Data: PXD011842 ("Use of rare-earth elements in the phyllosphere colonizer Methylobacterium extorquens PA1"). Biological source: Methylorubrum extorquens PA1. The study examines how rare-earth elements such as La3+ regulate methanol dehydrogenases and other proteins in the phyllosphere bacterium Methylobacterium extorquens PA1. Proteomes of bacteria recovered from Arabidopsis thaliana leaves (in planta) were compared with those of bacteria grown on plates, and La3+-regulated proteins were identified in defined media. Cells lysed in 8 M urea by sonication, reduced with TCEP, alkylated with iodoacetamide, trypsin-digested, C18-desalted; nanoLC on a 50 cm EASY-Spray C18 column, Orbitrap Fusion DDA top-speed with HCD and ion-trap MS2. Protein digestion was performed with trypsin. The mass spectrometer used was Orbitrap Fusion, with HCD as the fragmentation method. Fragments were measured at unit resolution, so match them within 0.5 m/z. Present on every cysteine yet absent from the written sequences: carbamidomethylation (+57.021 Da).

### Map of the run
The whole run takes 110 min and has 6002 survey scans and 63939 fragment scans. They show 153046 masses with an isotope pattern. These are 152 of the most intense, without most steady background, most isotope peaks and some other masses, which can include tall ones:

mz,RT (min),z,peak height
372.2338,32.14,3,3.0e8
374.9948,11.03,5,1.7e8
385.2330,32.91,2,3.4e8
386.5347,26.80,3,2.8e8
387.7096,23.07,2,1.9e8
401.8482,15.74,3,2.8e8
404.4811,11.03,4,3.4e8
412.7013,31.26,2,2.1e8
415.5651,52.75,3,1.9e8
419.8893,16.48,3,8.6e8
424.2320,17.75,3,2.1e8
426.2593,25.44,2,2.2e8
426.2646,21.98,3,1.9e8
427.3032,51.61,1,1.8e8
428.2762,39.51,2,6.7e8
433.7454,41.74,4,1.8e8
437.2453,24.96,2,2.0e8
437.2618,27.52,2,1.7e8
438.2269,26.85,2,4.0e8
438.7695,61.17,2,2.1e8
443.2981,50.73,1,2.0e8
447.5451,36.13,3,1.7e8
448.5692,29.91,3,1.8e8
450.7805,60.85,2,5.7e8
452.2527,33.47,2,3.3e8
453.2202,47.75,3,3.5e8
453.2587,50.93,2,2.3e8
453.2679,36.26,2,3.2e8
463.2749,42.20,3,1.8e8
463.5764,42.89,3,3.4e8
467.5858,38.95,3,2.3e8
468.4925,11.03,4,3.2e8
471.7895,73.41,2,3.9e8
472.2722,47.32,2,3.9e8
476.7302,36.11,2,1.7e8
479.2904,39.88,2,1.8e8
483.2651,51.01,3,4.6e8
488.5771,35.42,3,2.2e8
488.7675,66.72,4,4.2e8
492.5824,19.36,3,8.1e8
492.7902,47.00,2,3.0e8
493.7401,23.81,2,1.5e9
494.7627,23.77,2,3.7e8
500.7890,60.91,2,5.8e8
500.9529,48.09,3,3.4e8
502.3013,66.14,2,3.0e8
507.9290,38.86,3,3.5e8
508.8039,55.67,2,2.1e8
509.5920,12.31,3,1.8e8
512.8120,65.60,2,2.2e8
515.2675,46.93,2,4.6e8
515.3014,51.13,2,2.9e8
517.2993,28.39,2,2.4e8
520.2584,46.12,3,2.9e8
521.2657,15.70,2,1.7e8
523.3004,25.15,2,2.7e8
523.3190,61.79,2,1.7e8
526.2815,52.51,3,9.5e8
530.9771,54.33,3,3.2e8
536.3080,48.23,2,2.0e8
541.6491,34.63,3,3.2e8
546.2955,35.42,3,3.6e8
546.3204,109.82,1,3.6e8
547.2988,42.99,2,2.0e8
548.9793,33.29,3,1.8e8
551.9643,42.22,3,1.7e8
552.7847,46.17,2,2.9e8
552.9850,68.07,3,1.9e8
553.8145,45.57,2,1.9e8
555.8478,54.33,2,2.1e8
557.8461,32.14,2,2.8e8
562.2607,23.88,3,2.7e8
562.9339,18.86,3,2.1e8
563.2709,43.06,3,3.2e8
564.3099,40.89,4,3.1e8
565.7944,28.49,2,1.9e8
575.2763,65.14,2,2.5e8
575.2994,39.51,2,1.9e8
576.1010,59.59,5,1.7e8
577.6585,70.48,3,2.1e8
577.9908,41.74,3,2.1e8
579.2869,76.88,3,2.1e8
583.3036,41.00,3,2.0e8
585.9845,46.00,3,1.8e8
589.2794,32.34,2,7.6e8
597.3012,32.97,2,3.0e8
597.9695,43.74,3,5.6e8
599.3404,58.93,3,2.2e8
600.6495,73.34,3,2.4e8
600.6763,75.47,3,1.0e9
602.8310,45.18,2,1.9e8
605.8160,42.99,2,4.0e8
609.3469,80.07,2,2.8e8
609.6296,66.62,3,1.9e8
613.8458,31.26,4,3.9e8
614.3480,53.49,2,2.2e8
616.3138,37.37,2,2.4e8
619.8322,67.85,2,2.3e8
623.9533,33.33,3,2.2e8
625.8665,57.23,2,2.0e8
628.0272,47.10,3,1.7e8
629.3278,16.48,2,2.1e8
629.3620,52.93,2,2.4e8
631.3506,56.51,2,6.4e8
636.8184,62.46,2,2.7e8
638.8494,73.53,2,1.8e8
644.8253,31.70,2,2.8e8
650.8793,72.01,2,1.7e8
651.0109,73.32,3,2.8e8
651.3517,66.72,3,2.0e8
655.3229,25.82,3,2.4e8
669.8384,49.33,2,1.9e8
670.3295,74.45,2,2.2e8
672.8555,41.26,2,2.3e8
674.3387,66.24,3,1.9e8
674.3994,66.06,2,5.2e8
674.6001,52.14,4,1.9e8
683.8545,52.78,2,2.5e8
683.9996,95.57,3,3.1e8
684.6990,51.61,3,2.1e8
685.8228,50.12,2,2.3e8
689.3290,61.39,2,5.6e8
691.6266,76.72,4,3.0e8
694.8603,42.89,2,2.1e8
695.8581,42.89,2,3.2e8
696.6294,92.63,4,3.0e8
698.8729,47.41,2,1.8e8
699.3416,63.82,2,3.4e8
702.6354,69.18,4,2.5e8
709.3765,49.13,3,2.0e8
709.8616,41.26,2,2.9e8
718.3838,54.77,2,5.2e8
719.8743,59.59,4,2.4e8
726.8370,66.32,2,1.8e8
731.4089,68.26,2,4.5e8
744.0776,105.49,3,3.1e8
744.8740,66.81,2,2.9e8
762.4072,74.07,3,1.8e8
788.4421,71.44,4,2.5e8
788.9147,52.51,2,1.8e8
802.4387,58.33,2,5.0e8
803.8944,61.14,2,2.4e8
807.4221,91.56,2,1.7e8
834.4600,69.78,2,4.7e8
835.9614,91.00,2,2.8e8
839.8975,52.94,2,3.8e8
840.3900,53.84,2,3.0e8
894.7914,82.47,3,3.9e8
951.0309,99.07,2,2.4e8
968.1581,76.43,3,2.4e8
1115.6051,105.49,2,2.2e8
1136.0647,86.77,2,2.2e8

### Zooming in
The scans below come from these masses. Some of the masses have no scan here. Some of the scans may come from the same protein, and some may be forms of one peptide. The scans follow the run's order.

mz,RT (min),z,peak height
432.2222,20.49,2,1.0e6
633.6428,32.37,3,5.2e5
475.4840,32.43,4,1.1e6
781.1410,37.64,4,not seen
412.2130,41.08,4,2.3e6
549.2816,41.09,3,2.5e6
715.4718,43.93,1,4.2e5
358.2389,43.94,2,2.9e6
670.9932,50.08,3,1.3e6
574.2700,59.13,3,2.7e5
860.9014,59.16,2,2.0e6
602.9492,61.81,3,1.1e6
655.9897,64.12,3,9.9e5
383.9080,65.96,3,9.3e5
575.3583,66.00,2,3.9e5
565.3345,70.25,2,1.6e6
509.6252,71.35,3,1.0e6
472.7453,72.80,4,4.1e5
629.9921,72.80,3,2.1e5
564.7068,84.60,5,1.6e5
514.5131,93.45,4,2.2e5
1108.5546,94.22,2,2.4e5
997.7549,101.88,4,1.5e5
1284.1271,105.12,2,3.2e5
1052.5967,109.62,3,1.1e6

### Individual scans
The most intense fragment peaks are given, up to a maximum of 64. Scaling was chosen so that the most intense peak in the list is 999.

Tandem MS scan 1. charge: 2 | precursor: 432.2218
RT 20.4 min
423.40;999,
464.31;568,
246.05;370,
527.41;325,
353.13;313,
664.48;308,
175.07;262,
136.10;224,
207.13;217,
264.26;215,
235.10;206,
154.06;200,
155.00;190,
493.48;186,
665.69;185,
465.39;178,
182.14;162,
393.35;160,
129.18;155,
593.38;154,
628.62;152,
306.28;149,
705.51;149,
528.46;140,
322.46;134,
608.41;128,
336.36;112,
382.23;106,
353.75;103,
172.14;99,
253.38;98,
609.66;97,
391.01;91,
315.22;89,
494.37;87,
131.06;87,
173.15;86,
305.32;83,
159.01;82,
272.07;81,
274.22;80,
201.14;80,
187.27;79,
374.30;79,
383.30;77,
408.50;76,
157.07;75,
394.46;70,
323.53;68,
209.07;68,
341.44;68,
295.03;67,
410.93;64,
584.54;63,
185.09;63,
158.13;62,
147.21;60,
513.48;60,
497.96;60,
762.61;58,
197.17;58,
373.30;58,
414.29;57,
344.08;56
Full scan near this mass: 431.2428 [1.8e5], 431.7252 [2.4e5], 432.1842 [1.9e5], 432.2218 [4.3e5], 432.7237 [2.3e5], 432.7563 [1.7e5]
Fragment assignments: 175.07: y1 | 393.35: y3 | 464.31: y4 | 593.38: y5 | 664.48: y6 | 182.14: b2-H2O | 382.23: b4-H2O | 172.14: a2 | 423.40: precursor-H2O++ | 465.39: y4 M+1
Match: QAAEAAFR (secure, 99%)
From: BrnA antitoxin of type II toxin-antitoxin system (TK0001_1921, A0A2N9AML8, Methylorubrum extorquens)

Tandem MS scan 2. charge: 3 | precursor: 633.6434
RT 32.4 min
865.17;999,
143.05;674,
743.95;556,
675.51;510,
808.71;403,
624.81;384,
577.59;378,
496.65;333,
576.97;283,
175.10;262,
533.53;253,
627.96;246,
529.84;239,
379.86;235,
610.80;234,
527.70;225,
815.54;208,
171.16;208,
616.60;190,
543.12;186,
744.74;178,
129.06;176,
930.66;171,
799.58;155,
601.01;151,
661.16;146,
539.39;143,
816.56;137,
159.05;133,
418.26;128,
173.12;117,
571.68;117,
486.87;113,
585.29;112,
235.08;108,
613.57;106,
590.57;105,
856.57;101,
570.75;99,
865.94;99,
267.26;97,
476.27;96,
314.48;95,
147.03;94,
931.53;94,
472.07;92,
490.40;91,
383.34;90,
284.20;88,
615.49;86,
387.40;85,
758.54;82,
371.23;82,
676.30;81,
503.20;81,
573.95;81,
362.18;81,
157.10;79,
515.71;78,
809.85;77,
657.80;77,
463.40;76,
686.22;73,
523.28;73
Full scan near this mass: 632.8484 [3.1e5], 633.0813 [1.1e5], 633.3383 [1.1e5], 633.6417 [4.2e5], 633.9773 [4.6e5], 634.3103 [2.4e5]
Fragment assignments: 175.10: y1 | 418.26: y3 | 758.54: y6 | 379.86: y6++ | 815.54: y7 | 930.66: y8 | 529.84: y9++ | 675.51: y11++ | 743.95: y12++ | 496.65: y12+++ | 808.71: y13++ | 865.17: y14++ | 171.16: b2 | 284.20: b3 | 543.12: b9++ | 157.10: y1-H2O | 143.05: a2 | 627.96: precursor-H2O+++ | 159.05: Imm-W | 816.56: y7 M+1 | 931.53: y8 M+1
Match: AVLEHYQKDGPGWQDR (secure, 99%)
From: BrnA antitoxin of type II toxin-antitoxin system (TK0001_1921, A0A2N9AML8, Methylorubrum extorquens)

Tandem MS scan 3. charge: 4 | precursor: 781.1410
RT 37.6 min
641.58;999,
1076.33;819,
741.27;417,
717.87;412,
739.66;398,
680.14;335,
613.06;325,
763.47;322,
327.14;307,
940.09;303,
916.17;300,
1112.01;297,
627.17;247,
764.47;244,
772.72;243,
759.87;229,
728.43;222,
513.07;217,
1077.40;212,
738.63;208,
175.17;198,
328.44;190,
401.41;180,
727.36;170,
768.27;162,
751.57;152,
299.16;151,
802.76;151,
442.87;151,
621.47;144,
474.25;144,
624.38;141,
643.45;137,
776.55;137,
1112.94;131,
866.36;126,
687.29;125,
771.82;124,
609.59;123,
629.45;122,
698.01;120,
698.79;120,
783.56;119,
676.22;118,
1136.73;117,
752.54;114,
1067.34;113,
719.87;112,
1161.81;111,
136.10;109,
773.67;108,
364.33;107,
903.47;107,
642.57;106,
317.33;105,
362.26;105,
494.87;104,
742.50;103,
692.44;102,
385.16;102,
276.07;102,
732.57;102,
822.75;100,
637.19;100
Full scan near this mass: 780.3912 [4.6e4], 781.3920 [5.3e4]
Fragment assignments: 175.17: y1 | 629.45: y11++ | 698.01: y12++ | 1076.33: y19++ | 717.87: y19+++ | 1112.01: y20++ | 741.27: y20+++ | 401.41: b8++ | 327.14: y3-H2O | 474.25: y4 or b5
Match: APHAPAQQVAPEASEQDHRDAEKAIEAVR (uncertain, 50%)
From: Endonuclease (BK022_04940, A0A1S1P3G3, Methylorubrum extorquens), if the peptide is right

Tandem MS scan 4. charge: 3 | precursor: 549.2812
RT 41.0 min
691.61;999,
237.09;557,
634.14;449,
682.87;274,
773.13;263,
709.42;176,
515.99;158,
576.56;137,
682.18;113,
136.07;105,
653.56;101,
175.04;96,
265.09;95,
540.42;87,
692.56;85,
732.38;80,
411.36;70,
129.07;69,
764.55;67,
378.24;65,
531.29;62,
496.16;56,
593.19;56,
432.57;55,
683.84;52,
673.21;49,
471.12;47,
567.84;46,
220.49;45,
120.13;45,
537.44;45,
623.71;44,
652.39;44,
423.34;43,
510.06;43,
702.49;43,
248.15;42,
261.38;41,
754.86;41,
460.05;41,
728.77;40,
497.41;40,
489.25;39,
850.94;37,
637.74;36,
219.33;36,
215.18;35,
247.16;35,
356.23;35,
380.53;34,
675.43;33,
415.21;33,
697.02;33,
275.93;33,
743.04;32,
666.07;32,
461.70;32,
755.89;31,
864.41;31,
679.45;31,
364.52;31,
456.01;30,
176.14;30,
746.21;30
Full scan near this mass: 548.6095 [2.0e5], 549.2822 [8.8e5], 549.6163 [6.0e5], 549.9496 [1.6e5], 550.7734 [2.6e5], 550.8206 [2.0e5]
Fragment assignments: 175.04: y1 | 411.36: y3 | 540.42: y4 | 653.56: y5 | 576.56: y9++ | 634.14: y10++ | 691.61: y11++ | 773.13: y12++ | 515.99: y12+++ | 265.09: b2 | 764.55: b6 | 497.41: b8++ | 237.09: a2 | 136.07: Imm-Y
Match: TYDDRLQTLEHVR (secure, 99%)
From: Biotin synthase (bioB, A9W8M8, Methylorubrum extorquens)

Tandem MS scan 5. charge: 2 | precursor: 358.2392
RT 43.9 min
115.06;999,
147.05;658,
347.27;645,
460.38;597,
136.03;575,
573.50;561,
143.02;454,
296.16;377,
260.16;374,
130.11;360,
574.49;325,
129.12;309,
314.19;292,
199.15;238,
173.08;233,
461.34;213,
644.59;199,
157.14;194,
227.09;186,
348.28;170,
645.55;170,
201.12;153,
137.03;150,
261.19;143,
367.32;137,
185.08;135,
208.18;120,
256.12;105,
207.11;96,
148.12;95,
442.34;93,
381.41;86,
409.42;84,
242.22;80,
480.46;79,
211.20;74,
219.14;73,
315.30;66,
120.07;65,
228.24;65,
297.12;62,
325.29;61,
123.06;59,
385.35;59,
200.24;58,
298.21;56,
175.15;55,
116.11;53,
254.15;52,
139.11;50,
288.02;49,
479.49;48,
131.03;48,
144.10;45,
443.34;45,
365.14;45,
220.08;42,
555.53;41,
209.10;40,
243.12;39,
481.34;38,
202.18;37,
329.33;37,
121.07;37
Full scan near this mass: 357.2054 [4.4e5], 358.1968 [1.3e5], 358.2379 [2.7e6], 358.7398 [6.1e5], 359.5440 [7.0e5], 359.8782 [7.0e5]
Fragment assignments: 147.05: y1 | 260.16: y2 | 347.27: y3 | 460.38: y4 | 573.50: y5 | 644.59: y6 | 143.02: b2 | 256.12: b3 | 129.12: y1-H2O | 242.22: y2-H2O | 329.33: y3-H2O | 442.34: y4-H2O | 555.53: y5-H2O | 115.06: a2 | 461.34: y4 M+1
Match: AALLSIK (secure, 99%)
From: Biotin synthase (bioB, A9W8M8, Methylorubrum extorquens)

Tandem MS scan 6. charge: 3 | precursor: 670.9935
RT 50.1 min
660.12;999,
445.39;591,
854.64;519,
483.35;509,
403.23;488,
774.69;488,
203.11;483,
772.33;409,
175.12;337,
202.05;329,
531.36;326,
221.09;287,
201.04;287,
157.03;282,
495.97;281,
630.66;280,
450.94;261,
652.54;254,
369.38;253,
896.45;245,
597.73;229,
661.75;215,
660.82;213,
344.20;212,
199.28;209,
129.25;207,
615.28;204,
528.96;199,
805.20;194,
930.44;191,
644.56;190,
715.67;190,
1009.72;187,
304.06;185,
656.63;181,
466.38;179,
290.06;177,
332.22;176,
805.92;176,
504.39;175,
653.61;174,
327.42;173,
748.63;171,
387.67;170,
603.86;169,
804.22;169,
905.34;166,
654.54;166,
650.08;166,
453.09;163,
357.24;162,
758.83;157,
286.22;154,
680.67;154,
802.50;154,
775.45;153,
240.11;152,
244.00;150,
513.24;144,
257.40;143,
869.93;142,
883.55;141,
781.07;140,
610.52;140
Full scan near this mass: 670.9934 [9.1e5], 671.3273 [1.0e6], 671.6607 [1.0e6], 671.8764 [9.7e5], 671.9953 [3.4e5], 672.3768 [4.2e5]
Fragment assignments: 175.12: y1 | 290.06: y2 | 403.23: y3 | 202.05: y3++ | 774.69: y6 | 483.35: y12+++ | 781.07: y13++ | 854.64: y14++ | 905.34: y15++ | 603.86: y15+++ | 203.11: b2 | 304.06: b3 | 805.20: b14++ | 157.03: y1-H2O | 286.22: b3-H2O | 531.36: y4 or y9++ | 660.12: y11++ or y5
Match: SDTFIEKESSINEQIDR (secure, 99%)
From: UvrABC system protein B (uvrB, A0AAX3WCL1, Methylorubrum extorquens)

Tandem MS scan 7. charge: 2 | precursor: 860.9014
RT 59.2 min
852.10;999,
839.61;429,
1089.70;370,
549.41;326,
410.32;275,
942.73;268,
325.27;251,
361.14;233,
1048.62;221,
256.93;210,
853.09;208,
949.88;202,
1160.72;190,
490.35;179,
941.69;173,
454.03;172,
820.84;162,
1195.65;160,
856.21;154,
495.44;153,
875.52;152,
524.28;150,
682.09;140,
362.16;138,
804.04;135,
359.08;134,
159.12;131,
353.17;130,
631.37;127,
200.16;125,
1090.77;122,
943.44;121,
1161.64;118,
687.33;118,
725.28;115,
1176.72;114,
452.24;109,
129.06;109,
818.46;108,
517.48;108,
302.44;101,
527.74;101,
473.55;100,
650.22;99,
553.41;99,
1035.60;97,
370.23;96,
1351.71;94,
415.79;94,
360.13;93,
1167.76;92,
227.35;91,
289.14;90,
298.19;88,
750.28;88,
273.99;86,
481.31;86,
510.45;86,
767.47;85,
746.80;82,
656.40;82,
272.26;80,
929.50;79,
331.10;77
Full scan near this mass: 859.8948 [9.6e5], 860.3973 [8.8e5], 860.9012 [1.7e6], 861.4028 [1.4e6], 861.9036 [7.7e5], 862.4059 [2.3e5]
Fragment assignments: 361.14: y3 | 549.41: y5 | 818.46: y8 | 875.52: y9 | 1035.60: y10 | 1195.65: y11 | 1351.71: y13 | 200.16: b2 | 370.23: b4 | 631.37: y6-NH3 | 353.17: b4-NH3 | 410.32: b5-NH3 | 943.44: b10-NH3 | 852.10: precursor-H2O++
Match: QAGIGVCCGGIVGMGER (secure, 99%)
From: Biotin synthase (bioB, A9W8M8, Methylorubrum extorquens)

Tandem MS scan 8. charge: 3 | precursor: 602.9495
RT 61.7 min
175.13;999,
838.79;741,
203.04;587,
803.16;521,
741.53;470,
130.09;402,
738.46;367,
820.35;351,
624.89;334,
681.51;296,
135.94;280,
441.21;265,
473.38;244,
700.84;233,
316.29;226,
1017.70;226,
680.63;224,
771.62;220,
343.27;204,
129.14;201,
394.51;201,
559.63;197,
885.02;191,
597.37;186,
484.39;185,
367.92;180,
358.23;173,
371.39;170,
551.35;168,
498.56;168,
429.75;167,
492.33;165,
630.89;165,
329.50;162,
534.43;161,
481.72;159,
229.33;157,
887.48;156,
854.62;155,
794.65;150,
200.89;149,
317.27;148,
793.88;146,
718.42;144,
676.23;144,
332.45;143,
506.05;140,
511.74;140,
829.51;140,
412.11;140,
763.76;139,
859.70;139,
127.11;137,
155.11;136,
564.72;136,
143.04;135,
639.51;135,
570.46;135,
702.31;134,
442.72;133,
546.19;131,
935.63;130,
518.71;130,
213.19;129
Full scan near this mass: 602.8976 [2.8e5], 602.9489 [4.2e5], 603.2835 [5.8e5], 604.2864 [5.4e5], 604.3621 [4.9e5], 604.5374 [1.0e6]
Fragment assignments: 741.53: y6 | 371.39: y6++ | 854.62: y7 | 1017.70: y8 | 738.46: y12++ | 803.16: y13++ | 838.79: y14++ | 559.63: y14+++ | 203.04: b2 | 343.27: y3-H2O | 175.13: y1 or a2
Match: MAEDLTEYLHENSVR (secure, 99%)
From: UvrABC system protein B (uvrB, A0AAX3WCL1, Methylorubrum extorquens)

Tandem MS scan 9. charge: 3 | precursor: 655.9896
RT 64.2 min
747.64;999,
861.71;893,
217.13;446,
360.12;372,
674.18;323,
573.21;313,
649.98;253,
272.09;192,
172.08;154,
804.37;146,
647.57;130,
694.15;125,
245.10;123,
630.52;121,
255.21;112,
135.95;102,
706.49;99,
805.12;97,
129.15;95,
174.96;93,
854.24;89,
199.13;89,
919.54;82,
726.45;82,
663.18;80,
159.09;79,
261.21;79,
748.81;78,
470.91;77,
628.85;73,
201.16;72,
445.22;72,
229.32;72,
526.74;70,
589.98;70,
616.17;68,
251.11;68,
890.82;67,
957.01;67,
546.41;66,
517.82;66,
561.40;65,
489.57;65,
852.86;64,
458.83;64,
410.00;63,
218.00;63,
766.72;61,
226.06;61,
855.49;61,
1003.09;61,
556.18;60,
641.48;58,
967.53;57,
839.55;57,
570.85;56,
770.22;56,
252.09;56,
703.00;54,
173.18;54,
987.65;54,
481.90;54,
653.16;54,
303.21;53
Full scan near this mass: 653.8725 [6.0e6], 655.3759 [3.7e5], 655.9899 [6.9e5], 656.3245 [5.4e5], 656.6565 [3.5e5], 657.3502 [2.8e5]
Fragment assignments: 174.96: y1 | 561.40: y5 | 573.21: y10++ | 630.52: y11++ | 674.18: y12++ | 747.64: y13++ | 861.71: y15++ | 245.10: b2 | 360.12: b3 | 217.13: a2 | 804.37: b7-H2O or y14++ | 649.98: precursor-H2O+++
Match: MIDLFSDTQTRPTPGMR (secure, 98%)
From: Low specificity L-threonine aldolase (BK022_13365, A0A1S1P6N1, Methylorubrum extorquens)

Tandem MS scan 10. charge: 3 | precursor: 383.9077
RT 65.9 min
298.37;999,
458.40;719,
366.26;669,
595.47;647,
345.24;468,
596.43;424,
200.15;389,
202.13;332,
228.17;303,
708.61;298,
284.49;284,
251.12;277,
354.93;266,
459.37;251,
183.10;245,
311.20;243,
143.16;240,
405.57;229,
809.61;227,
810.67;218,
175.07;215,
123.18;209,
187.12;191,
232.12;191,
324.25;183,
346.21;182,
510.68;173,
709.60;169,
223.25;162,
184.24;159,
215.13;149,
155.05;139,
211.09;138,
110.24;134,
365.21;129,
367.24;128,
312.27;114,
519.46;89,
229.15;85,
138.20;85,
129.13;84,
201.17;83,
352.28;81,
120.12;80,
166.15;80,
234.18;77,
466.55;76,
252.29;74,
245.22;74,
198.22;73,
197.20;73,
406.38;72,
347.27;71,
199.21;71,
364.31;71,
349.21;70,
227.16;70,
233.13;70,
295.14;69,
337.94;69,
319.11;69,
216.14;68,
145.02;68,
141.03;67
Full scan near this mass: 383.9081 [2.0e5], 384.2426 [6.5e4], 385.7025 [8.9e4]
Fragment assignments: 175.07: y1 | 232.12: y2 | 345.24: y3 | 458.40: y4 | 595.47: y5 | 298.37: y5++ | 708.61: y6 | 354.93: y6++ | 809.61: y7 | 405.57: y7++ | 228.17: b2 | 215.13: y2-NH3 | 324.25: b3-NH3 | 337.94: b6-H2O++ | 200.15: a2 | 110.24: Imm-H | 459.37: y4 M+1 | 709.60: y6 M+1
Match: INLTLHILGR (secure, 99%)
From: 4-diphosphocytidyl-2-C-methyl-D-erythritol kinase (ispE, A9VX42, Methylorubrum extorquens)

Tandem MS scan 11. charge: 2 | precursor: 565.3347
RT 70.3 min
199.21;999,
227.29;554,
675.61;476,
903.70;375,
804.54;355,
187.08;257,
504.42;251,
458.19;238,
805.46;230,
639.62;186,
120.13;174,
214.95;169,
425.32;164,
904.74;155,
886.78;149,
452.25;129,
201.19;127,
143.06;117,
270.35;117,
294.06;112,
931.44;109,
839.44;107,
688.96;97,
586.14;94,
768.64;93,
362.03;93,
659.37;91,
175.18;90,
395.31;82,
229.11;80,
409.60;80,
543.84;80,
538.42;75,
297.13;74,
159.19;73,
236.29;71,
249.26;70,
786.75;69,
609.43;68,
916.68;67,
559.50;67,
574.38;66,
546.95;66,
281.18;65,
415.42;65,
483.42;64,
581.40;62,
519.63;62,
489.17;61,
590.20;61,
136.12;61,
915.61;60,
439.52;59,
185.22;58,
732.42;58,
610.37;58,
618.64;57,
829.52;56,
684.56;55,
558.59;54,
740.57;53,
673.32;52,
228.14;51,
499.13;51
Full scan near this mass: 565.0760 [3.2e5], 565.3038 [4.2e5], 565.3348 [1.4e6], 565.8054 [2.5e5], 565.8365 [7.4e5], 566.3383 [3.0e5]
Fragment assignments: 294.06: y2 | 504.42: y4 | 618.64: y5 | 675.61: y6 | 804.54: y7 | 903.70: y8 | 452.25: y8++ | 227.29: b2 | 609.43: b6-NH3 | 199.21: a2 | 120.13: Imm-F | 805.46: y7 M+1 | 904.74: y8 M+1
Match: LLVEGNPLFK (probable, 90%)
From: UvrABC system protein B (uvrB, A0AAX3WCL1, Methylorubrum extorquens)

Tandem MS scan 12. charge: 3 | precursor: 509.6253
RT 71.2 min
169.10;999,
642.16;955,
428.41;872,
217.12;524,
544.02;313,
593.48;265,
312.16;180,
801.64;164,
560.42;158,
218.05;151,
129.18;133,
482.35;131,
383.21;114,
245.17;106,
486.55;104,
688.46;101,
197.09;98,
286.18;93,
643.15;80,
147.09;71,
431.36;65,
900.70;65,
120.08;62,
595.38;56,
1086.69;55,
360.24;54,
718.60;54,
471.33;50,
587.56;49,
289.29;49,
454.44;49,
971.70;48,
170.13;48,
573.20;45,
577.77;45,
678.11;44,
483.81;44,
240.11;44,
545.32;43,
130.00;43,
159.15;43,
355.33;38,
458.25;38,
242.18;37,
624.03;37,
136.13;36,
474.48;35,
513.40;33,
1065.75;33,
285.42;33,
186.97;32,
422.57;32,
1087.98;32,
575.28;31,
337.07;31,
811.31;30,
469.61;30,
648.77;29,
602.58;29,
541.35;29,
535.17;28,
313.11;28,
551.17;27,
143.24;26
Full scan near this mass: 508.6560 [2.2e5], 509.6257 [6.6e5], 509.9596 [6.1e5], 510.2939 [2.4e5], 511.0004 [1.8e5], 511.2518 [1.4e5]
Fragment assignments: 147.09: y1 | 289.29: y3 | 360.24: y4 | 431.36: y5 | 560.42: y6 | 688.46: y7 | 801.64: y8 | 900.70: y9 | 971.70: y10 | 486.55: y10++ | 1086.69: y11 | 544.02: y11++ | 593.48: y12++ | 642.16: y13++ | 428.41: y13+++ | 245.17: b2 | 129.18: y1-H2O | 217.12: a2
Match: LMPVDAVLKEAAAAK (secure, 99%)
From: Biotin synthase (bioB, A9W8M8, Methylorubrum extorquens)

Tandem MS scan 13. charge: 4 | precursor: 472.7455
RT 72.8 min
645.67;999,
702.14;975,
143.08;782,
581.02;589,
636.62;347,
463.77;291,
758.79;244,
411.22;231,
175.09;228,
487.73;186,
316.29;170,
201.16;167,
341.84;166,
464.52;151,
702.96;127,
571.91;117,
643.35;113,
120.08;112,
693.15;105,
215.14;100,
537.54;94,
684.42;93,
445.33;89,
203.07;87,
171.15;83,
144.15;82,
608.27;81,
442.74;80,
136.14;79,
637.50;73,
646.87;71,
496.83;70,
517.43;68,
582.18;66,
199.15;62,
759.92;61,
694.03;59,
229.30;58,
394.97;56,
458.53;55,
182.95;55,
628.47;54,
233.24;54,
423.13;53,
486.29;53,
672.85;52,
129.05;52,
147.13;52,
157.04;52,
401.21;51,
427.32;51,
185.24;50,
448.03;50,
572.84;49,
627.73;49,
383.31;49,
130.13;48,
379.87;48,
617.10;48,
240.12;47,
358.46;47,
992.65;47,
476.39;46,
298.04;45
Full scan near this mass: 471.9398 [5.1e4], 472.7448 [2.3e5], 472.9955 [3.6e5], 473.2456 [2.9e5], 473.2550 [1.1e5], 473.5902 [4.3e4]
Fragment assignments: 175.09: y1 | 411.22: y3 | 341.84: y5++ | 487.73: y7++ | 537.54: y8++ | 581.02: y9++ | 645.67: y10++ | 702.14: y11++ | 758.79: y12++ | 171.15: b2 | 486.29: b5 | 240.12: b3-H2O | 143.08: a2 | 571.91: y9-H2O++ or b15+++ | 136.14: Imm-Y
Match: GISDILESVYERDHVR (secure, 99%)
From: UvrABC system protein B (uvrB, A0AAX3WCL1, Methylorubrum extorquens)

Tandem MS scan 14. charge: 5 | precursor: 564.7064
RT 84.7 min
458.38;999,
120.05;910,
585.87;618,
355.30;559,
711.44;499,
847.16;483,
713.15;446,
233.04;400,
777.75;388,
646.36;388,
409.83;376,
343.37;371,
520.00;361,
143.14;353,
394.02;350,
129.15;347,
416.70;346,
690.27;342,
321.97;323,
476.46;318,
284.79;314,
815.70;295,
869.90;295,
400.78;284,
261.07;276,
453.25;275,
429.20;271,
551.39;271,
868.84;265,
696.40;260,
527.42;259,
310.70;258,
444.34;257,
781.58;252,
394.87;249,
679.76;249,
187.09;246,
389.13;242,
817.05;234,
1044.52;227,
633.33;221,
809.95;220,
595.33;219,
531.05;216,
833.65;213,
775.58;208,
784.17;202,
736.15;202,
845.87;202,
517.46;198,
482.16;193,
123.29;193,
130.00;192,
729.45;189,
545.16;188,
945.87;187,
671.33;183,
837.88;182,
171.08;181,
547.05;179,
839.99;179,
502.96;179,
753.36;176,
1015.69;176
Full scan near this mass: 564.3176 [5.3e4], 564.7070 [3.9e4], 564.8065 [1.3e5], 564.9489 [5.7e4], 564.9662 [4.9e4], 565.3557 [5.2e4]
Fragment assignments: nothing assigned
Match: not identified

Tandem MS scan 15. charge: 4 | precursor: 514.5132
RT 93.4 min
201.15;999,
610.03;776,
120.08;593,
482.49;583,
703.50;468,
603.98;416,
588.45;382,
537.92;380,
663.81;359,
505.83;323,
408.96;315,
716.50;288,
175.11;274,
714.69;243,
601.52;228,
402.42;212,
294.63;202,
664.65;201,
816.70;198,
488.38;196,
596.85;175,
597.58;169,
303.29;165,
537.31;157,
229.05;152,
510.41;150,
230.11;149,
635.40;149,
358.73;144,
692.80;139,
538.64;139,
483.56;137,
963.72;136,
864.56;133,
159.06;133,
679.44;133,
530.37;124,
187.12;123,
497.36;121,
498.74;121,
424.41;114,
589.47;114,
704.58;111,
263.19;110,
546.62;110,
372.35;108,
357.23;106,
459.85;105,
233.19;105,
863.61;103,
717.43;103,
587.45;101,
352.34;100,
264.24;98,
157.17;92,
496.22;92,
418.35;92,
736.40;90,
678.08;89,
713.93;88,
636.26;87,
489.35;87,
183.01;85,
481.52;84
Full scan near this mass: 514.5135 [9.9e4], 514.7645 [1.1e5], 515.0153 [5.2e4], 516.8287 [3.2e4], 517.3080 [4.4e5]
Fragment assignments: 175.11: y1 | 303.29: y2 | 402.42: y3 | 588.45: y4 | 703.50: y5 | 816.70: y6 | 408.96: y6++ | 963.72: y7 | 546.62: y8++ | 596.85: y9++ | 610.03: y14+++ | 229.05: b2 | 587.45: b5 | 716.50: b6 | 863.61: b7 | 157.17: y1-H2O | 201.15: a2 | 358.73: b6++ or y8-H2O+++ | 482.49: y7++ or b8++ | 510.41: precursor-H2O++++ | 120.08: Imm-F | 159.06: Imm-W | 589.47: y4 M+1 | 704.58: y5 M+1 | 717.43: b6 M+1
Match: DLSRDEFTQFLDWVKR (secure, 99%)
From: A alpha-helical domain with a conserved ER moti (BK022_10330, A0A1S1P4Z6, Methylorubrum extorquens)

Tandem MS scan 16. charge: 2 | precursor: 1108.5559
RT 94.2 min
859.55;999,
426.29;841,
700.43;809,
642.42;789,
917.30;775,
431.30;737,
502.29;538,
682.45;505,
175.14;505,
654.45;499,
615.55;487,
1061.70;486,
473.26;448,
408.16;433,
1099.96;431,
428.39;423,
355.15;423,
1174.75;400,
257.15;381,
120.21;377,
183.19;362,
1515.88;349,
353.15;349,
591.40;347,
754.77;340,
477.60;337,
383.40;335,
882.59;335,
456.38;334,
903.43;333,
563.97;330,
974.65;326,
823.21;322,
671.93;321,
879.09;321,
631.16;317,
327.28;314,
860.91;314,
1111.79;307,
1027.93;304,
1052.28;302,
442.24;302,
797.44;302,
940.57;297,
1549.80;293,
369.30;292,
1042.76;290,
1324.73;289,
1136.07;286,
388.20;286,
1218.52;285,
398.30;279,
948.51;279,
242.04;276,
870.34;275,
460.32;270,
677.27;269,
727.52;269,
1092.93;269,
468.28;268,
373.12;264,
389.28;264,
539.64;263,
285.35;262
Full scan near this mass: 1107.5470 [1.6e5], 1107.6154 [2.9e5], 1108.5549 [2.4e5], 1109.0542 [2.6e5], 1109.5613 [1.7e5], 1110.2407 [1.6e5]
Fragment assignments: 175.14: y1 | 431.30: y4 | 502.29: y5 | 615.55: y6 | 859.55: y8 | 974.65: y9 | 1061.70: y10 | 1174.75: y11 | 242.04: b3 | 355.15: b4 | 426.29: b5 | 285.35: y3-H2O | 327.28: a4 | 398.30: a5 | 1099.96: precursor-H2O++ | 120.21: Imm-F
Match: SGPIALENMEISDPFLAQGAR (secure, 99%)
From: Flagellar motor protein PomA (BK022_04545, A0A1S1P8U4, Methylorubrum extorquens)

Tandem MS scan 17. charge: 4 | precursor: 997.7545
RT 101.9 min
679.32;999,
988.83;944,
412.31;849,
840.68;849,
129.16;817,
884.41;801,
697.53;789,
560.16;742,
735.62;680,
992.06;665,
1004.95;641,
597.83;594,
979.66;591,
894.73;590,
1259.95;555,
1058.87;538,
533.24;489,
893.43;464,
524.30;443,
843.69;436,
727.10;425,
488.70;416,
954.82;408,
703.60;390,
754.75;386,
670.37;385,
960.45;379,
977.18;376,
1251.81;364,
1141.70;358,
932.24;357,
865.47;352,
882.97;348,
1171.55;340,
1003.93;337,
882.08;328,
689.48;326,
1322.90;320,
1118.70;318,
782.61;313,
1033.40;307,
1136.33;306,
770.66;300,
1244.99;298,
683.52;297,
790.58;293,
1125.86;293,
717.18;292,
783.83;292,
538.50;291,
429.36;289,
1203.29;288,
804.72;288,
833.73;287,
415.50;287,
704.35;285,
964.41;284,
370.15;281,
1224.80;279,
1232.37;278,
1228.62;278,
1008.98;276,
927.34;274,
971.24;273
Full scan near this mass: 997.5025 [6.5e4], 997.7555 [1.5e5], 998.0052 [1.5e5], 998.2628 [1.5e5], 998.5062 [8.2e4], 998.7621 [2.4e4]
Fragment assignments: 893.43: y8 | 1004.95: y18++ | 670.37: y18+++ | 1259.95: y23++ | 412.31: b4 | 703.60: b7 | 735.62: b13++ | 129.16: y1-H2O
Match: KPGEPPPTLFEYLPDNALVFTDESHVTVPQIGGMYK isolated at M+1 (uncertain, 55%)
From: UvrABC system protein B (uvrB, A0AAX3WCL1, Methylorubrum extorquens), if the peptide is right

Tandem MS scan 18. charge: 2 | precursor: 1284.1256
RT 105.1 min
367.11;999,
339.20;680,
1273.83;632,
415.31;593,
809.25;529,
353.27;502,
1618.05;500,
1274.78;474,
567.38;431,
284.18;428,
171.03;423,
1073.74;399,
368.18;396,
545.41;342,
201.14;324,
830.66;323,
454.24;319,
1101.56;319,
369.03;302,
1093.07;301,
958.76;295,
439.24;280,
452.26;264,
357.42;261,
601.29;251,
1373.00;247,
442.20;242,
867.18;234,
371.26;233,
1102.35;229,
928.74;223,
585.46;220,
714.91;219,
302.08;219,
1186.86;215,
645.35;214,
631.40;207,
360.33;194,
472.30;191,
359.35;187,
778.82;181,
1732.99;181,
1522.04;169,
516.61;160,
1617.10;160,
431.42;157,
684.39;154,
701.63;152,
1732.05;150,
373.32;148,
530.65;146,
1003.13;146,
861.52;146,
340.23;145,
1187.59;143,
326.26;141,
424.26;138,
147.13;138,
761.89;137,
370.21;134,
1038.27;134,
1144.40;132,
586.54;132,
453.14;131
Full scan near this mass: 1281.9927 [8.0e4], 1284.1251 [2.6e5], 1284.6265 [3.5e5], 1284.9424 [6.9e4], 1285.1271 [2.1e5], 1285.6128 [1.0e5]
Fragment assignments: nothing assigned
Match: no reliable match

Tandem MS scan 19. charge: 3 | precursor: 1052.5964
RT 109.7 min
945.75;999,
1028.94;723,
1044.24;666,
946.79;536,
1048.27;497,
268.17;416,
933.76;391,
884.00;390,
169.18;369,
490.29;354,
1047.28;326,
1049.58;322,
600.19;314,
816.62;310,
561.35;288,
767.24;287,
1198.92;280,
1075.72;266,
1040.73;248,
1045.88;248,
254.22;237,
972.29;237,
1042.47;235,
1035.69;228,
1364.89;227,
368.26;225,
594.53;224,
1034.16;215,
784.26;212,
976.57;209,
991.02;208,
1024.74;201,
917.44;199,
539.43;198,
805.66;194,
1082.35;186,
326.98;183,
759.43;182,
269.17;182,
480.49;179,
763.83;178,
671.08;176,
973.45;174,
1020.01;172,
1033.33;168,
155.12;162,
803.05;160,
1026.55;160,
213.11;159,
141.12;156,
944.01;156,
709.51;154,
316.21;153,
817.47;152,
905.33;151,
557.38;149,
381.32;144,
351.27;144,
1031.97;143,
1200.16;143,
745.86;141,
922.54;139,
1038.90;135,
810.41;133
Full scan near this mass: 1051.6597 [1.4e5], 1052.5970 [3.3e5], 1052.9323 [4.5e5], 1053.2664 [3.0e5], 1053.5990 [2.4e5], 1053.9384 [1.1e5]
Fragment assignments: 490.29: y4 | 561.35: y5 | 945.75: y9 | 1198.92: y12 | 600.19: y12++ | 1031.97: y21++ | 557.38: b6 | 810.41: b9 | 1364.89: b15 | 767.24: b17++ | 816.62: b18++ | 922.54: b20++ | 1075.72: b12-H2O | 946.79: y9 M+1
Match: GAGEEIGPVLGLASLPAVLVNPGVPVSTAPVFK (probable, 90%)
From: 4-diphosphocytidyl-2-C-methyl-D-erythritol kinase (ispE, A9VX42, Methylorubrum extorquens)

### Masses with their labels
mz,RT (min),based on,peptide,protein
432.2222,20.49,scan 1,QAAEAAFR,BrnA antitoxin of type II toxin-antitoxin system (A0A2N9AML8)
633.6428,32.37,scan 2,AVLEHYQKDGPGWQDR,BrnA antitoxin of type II toxin-antitoxin system (A0A2N9AML8)
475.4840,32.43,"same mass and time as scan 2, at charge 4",AVLEHYQKDGPGWQDR,BrnA antitoxin of type II toxin-antitoxin system (A0A2N9AML8)
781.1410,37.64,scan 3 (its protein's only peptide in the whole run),APHAPAQQVAPEASEQDHRDAEKAIEAVR (uncertain),"Endonuclease (A0A1S1P3G3), if the peptide is right (rests on one peptide)"
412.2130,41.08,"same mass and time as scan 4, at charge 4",TYDDRLQTLEHVR,bioB
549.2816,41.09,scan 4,TYDDRLQTLEHVR,bioB
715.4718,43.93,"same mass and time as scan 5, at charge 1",AALLSIK,bioB
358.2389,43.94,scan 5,AALLSIK,bioB
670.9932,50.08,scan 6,SDTFIEKESSINEQIDR,uvrB
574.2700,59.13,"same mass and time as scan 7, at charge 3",QAGIGVCCGGIVGMGER,bioB
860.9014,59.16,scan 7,QAGIGVCCGGIVGMGER,bioB
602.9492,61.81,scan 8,MAEDLTEYLHENSVR,uvrB
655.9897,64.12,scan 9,MIDLFSDTQTRPTPGMR,Low specificity L-threonine aldolase (A0A1S1P6N1)
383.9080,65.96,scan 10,INLTLHILGR,ispE
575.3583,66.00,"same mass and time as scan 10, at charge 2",INLTLHILGR,ispE
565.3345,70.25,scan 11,LLVEGNPLFK,uvrB
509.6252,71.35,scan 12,LMPVDAVLKEAAAAK,bioB
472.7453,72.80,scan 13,GISDILESVYERDHVR,uvrB
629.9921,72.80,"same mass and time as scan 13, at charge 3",GISDILESVYERDHVR,uvrB
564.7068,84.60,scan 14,unknown,-
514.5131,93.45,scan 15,DLSRDEFTQFLDWVKR,A alpha-helical domain with a conserved ER moti (A0A1S1P4Z6)
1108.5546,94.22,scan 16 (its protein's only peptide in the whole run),SGPIALENMEISDPFLAQGAR,Flagellar motor protein PomA (A0A1S1P8U4) (rests on one peptide)
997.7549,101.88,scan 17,KPGEPPPTLFEYLPDNALVFTDESHVTVPQIGGMYK isolated at M+1 (uncertain),"uvrB, if the peptide is right"
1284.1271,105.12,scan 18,unknown,-
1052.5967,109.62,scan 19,GAGEEIGPVLGLASLPAVLVNPGVPVSTAPVFK,ispE

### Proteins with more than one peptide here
- Scans 1 and 2: 2 peptides of BrnA antitoxin of type II toxin-antitoxin system (TK0001_1921, A0A2N9AML8, Methylorubrum extorquens). These scans cover residues 14-21 and 56-71 of its 82 residues.
- Scans 4, 5, 7 and 12: 4 peptides of Biotin synthase (bioB, A9W8M8, Methylorubrum extorquens). These scans cover residues 55-61, 88-102 and 183-212 of its 335 residues.
- Scans 6, 8, 11 and 13: 4 peptides of UvrABC system protein B (uvrB, A0AAX3WCL1, Methylorubrum extorquens). These scans cover residues 151-160, 282-298, 635-649 and 769-784 of its 916 residues. Scan 17 may belong here too.
- Scans 10 and 19: 2 peptides of 4-diphosphocytidyl-2-C-methyl-D-erythritol kinase (ispE, A9VX42, Methylorubrum extorquens). These scans cover residues 12-21 and 153-185 of its 291 residues.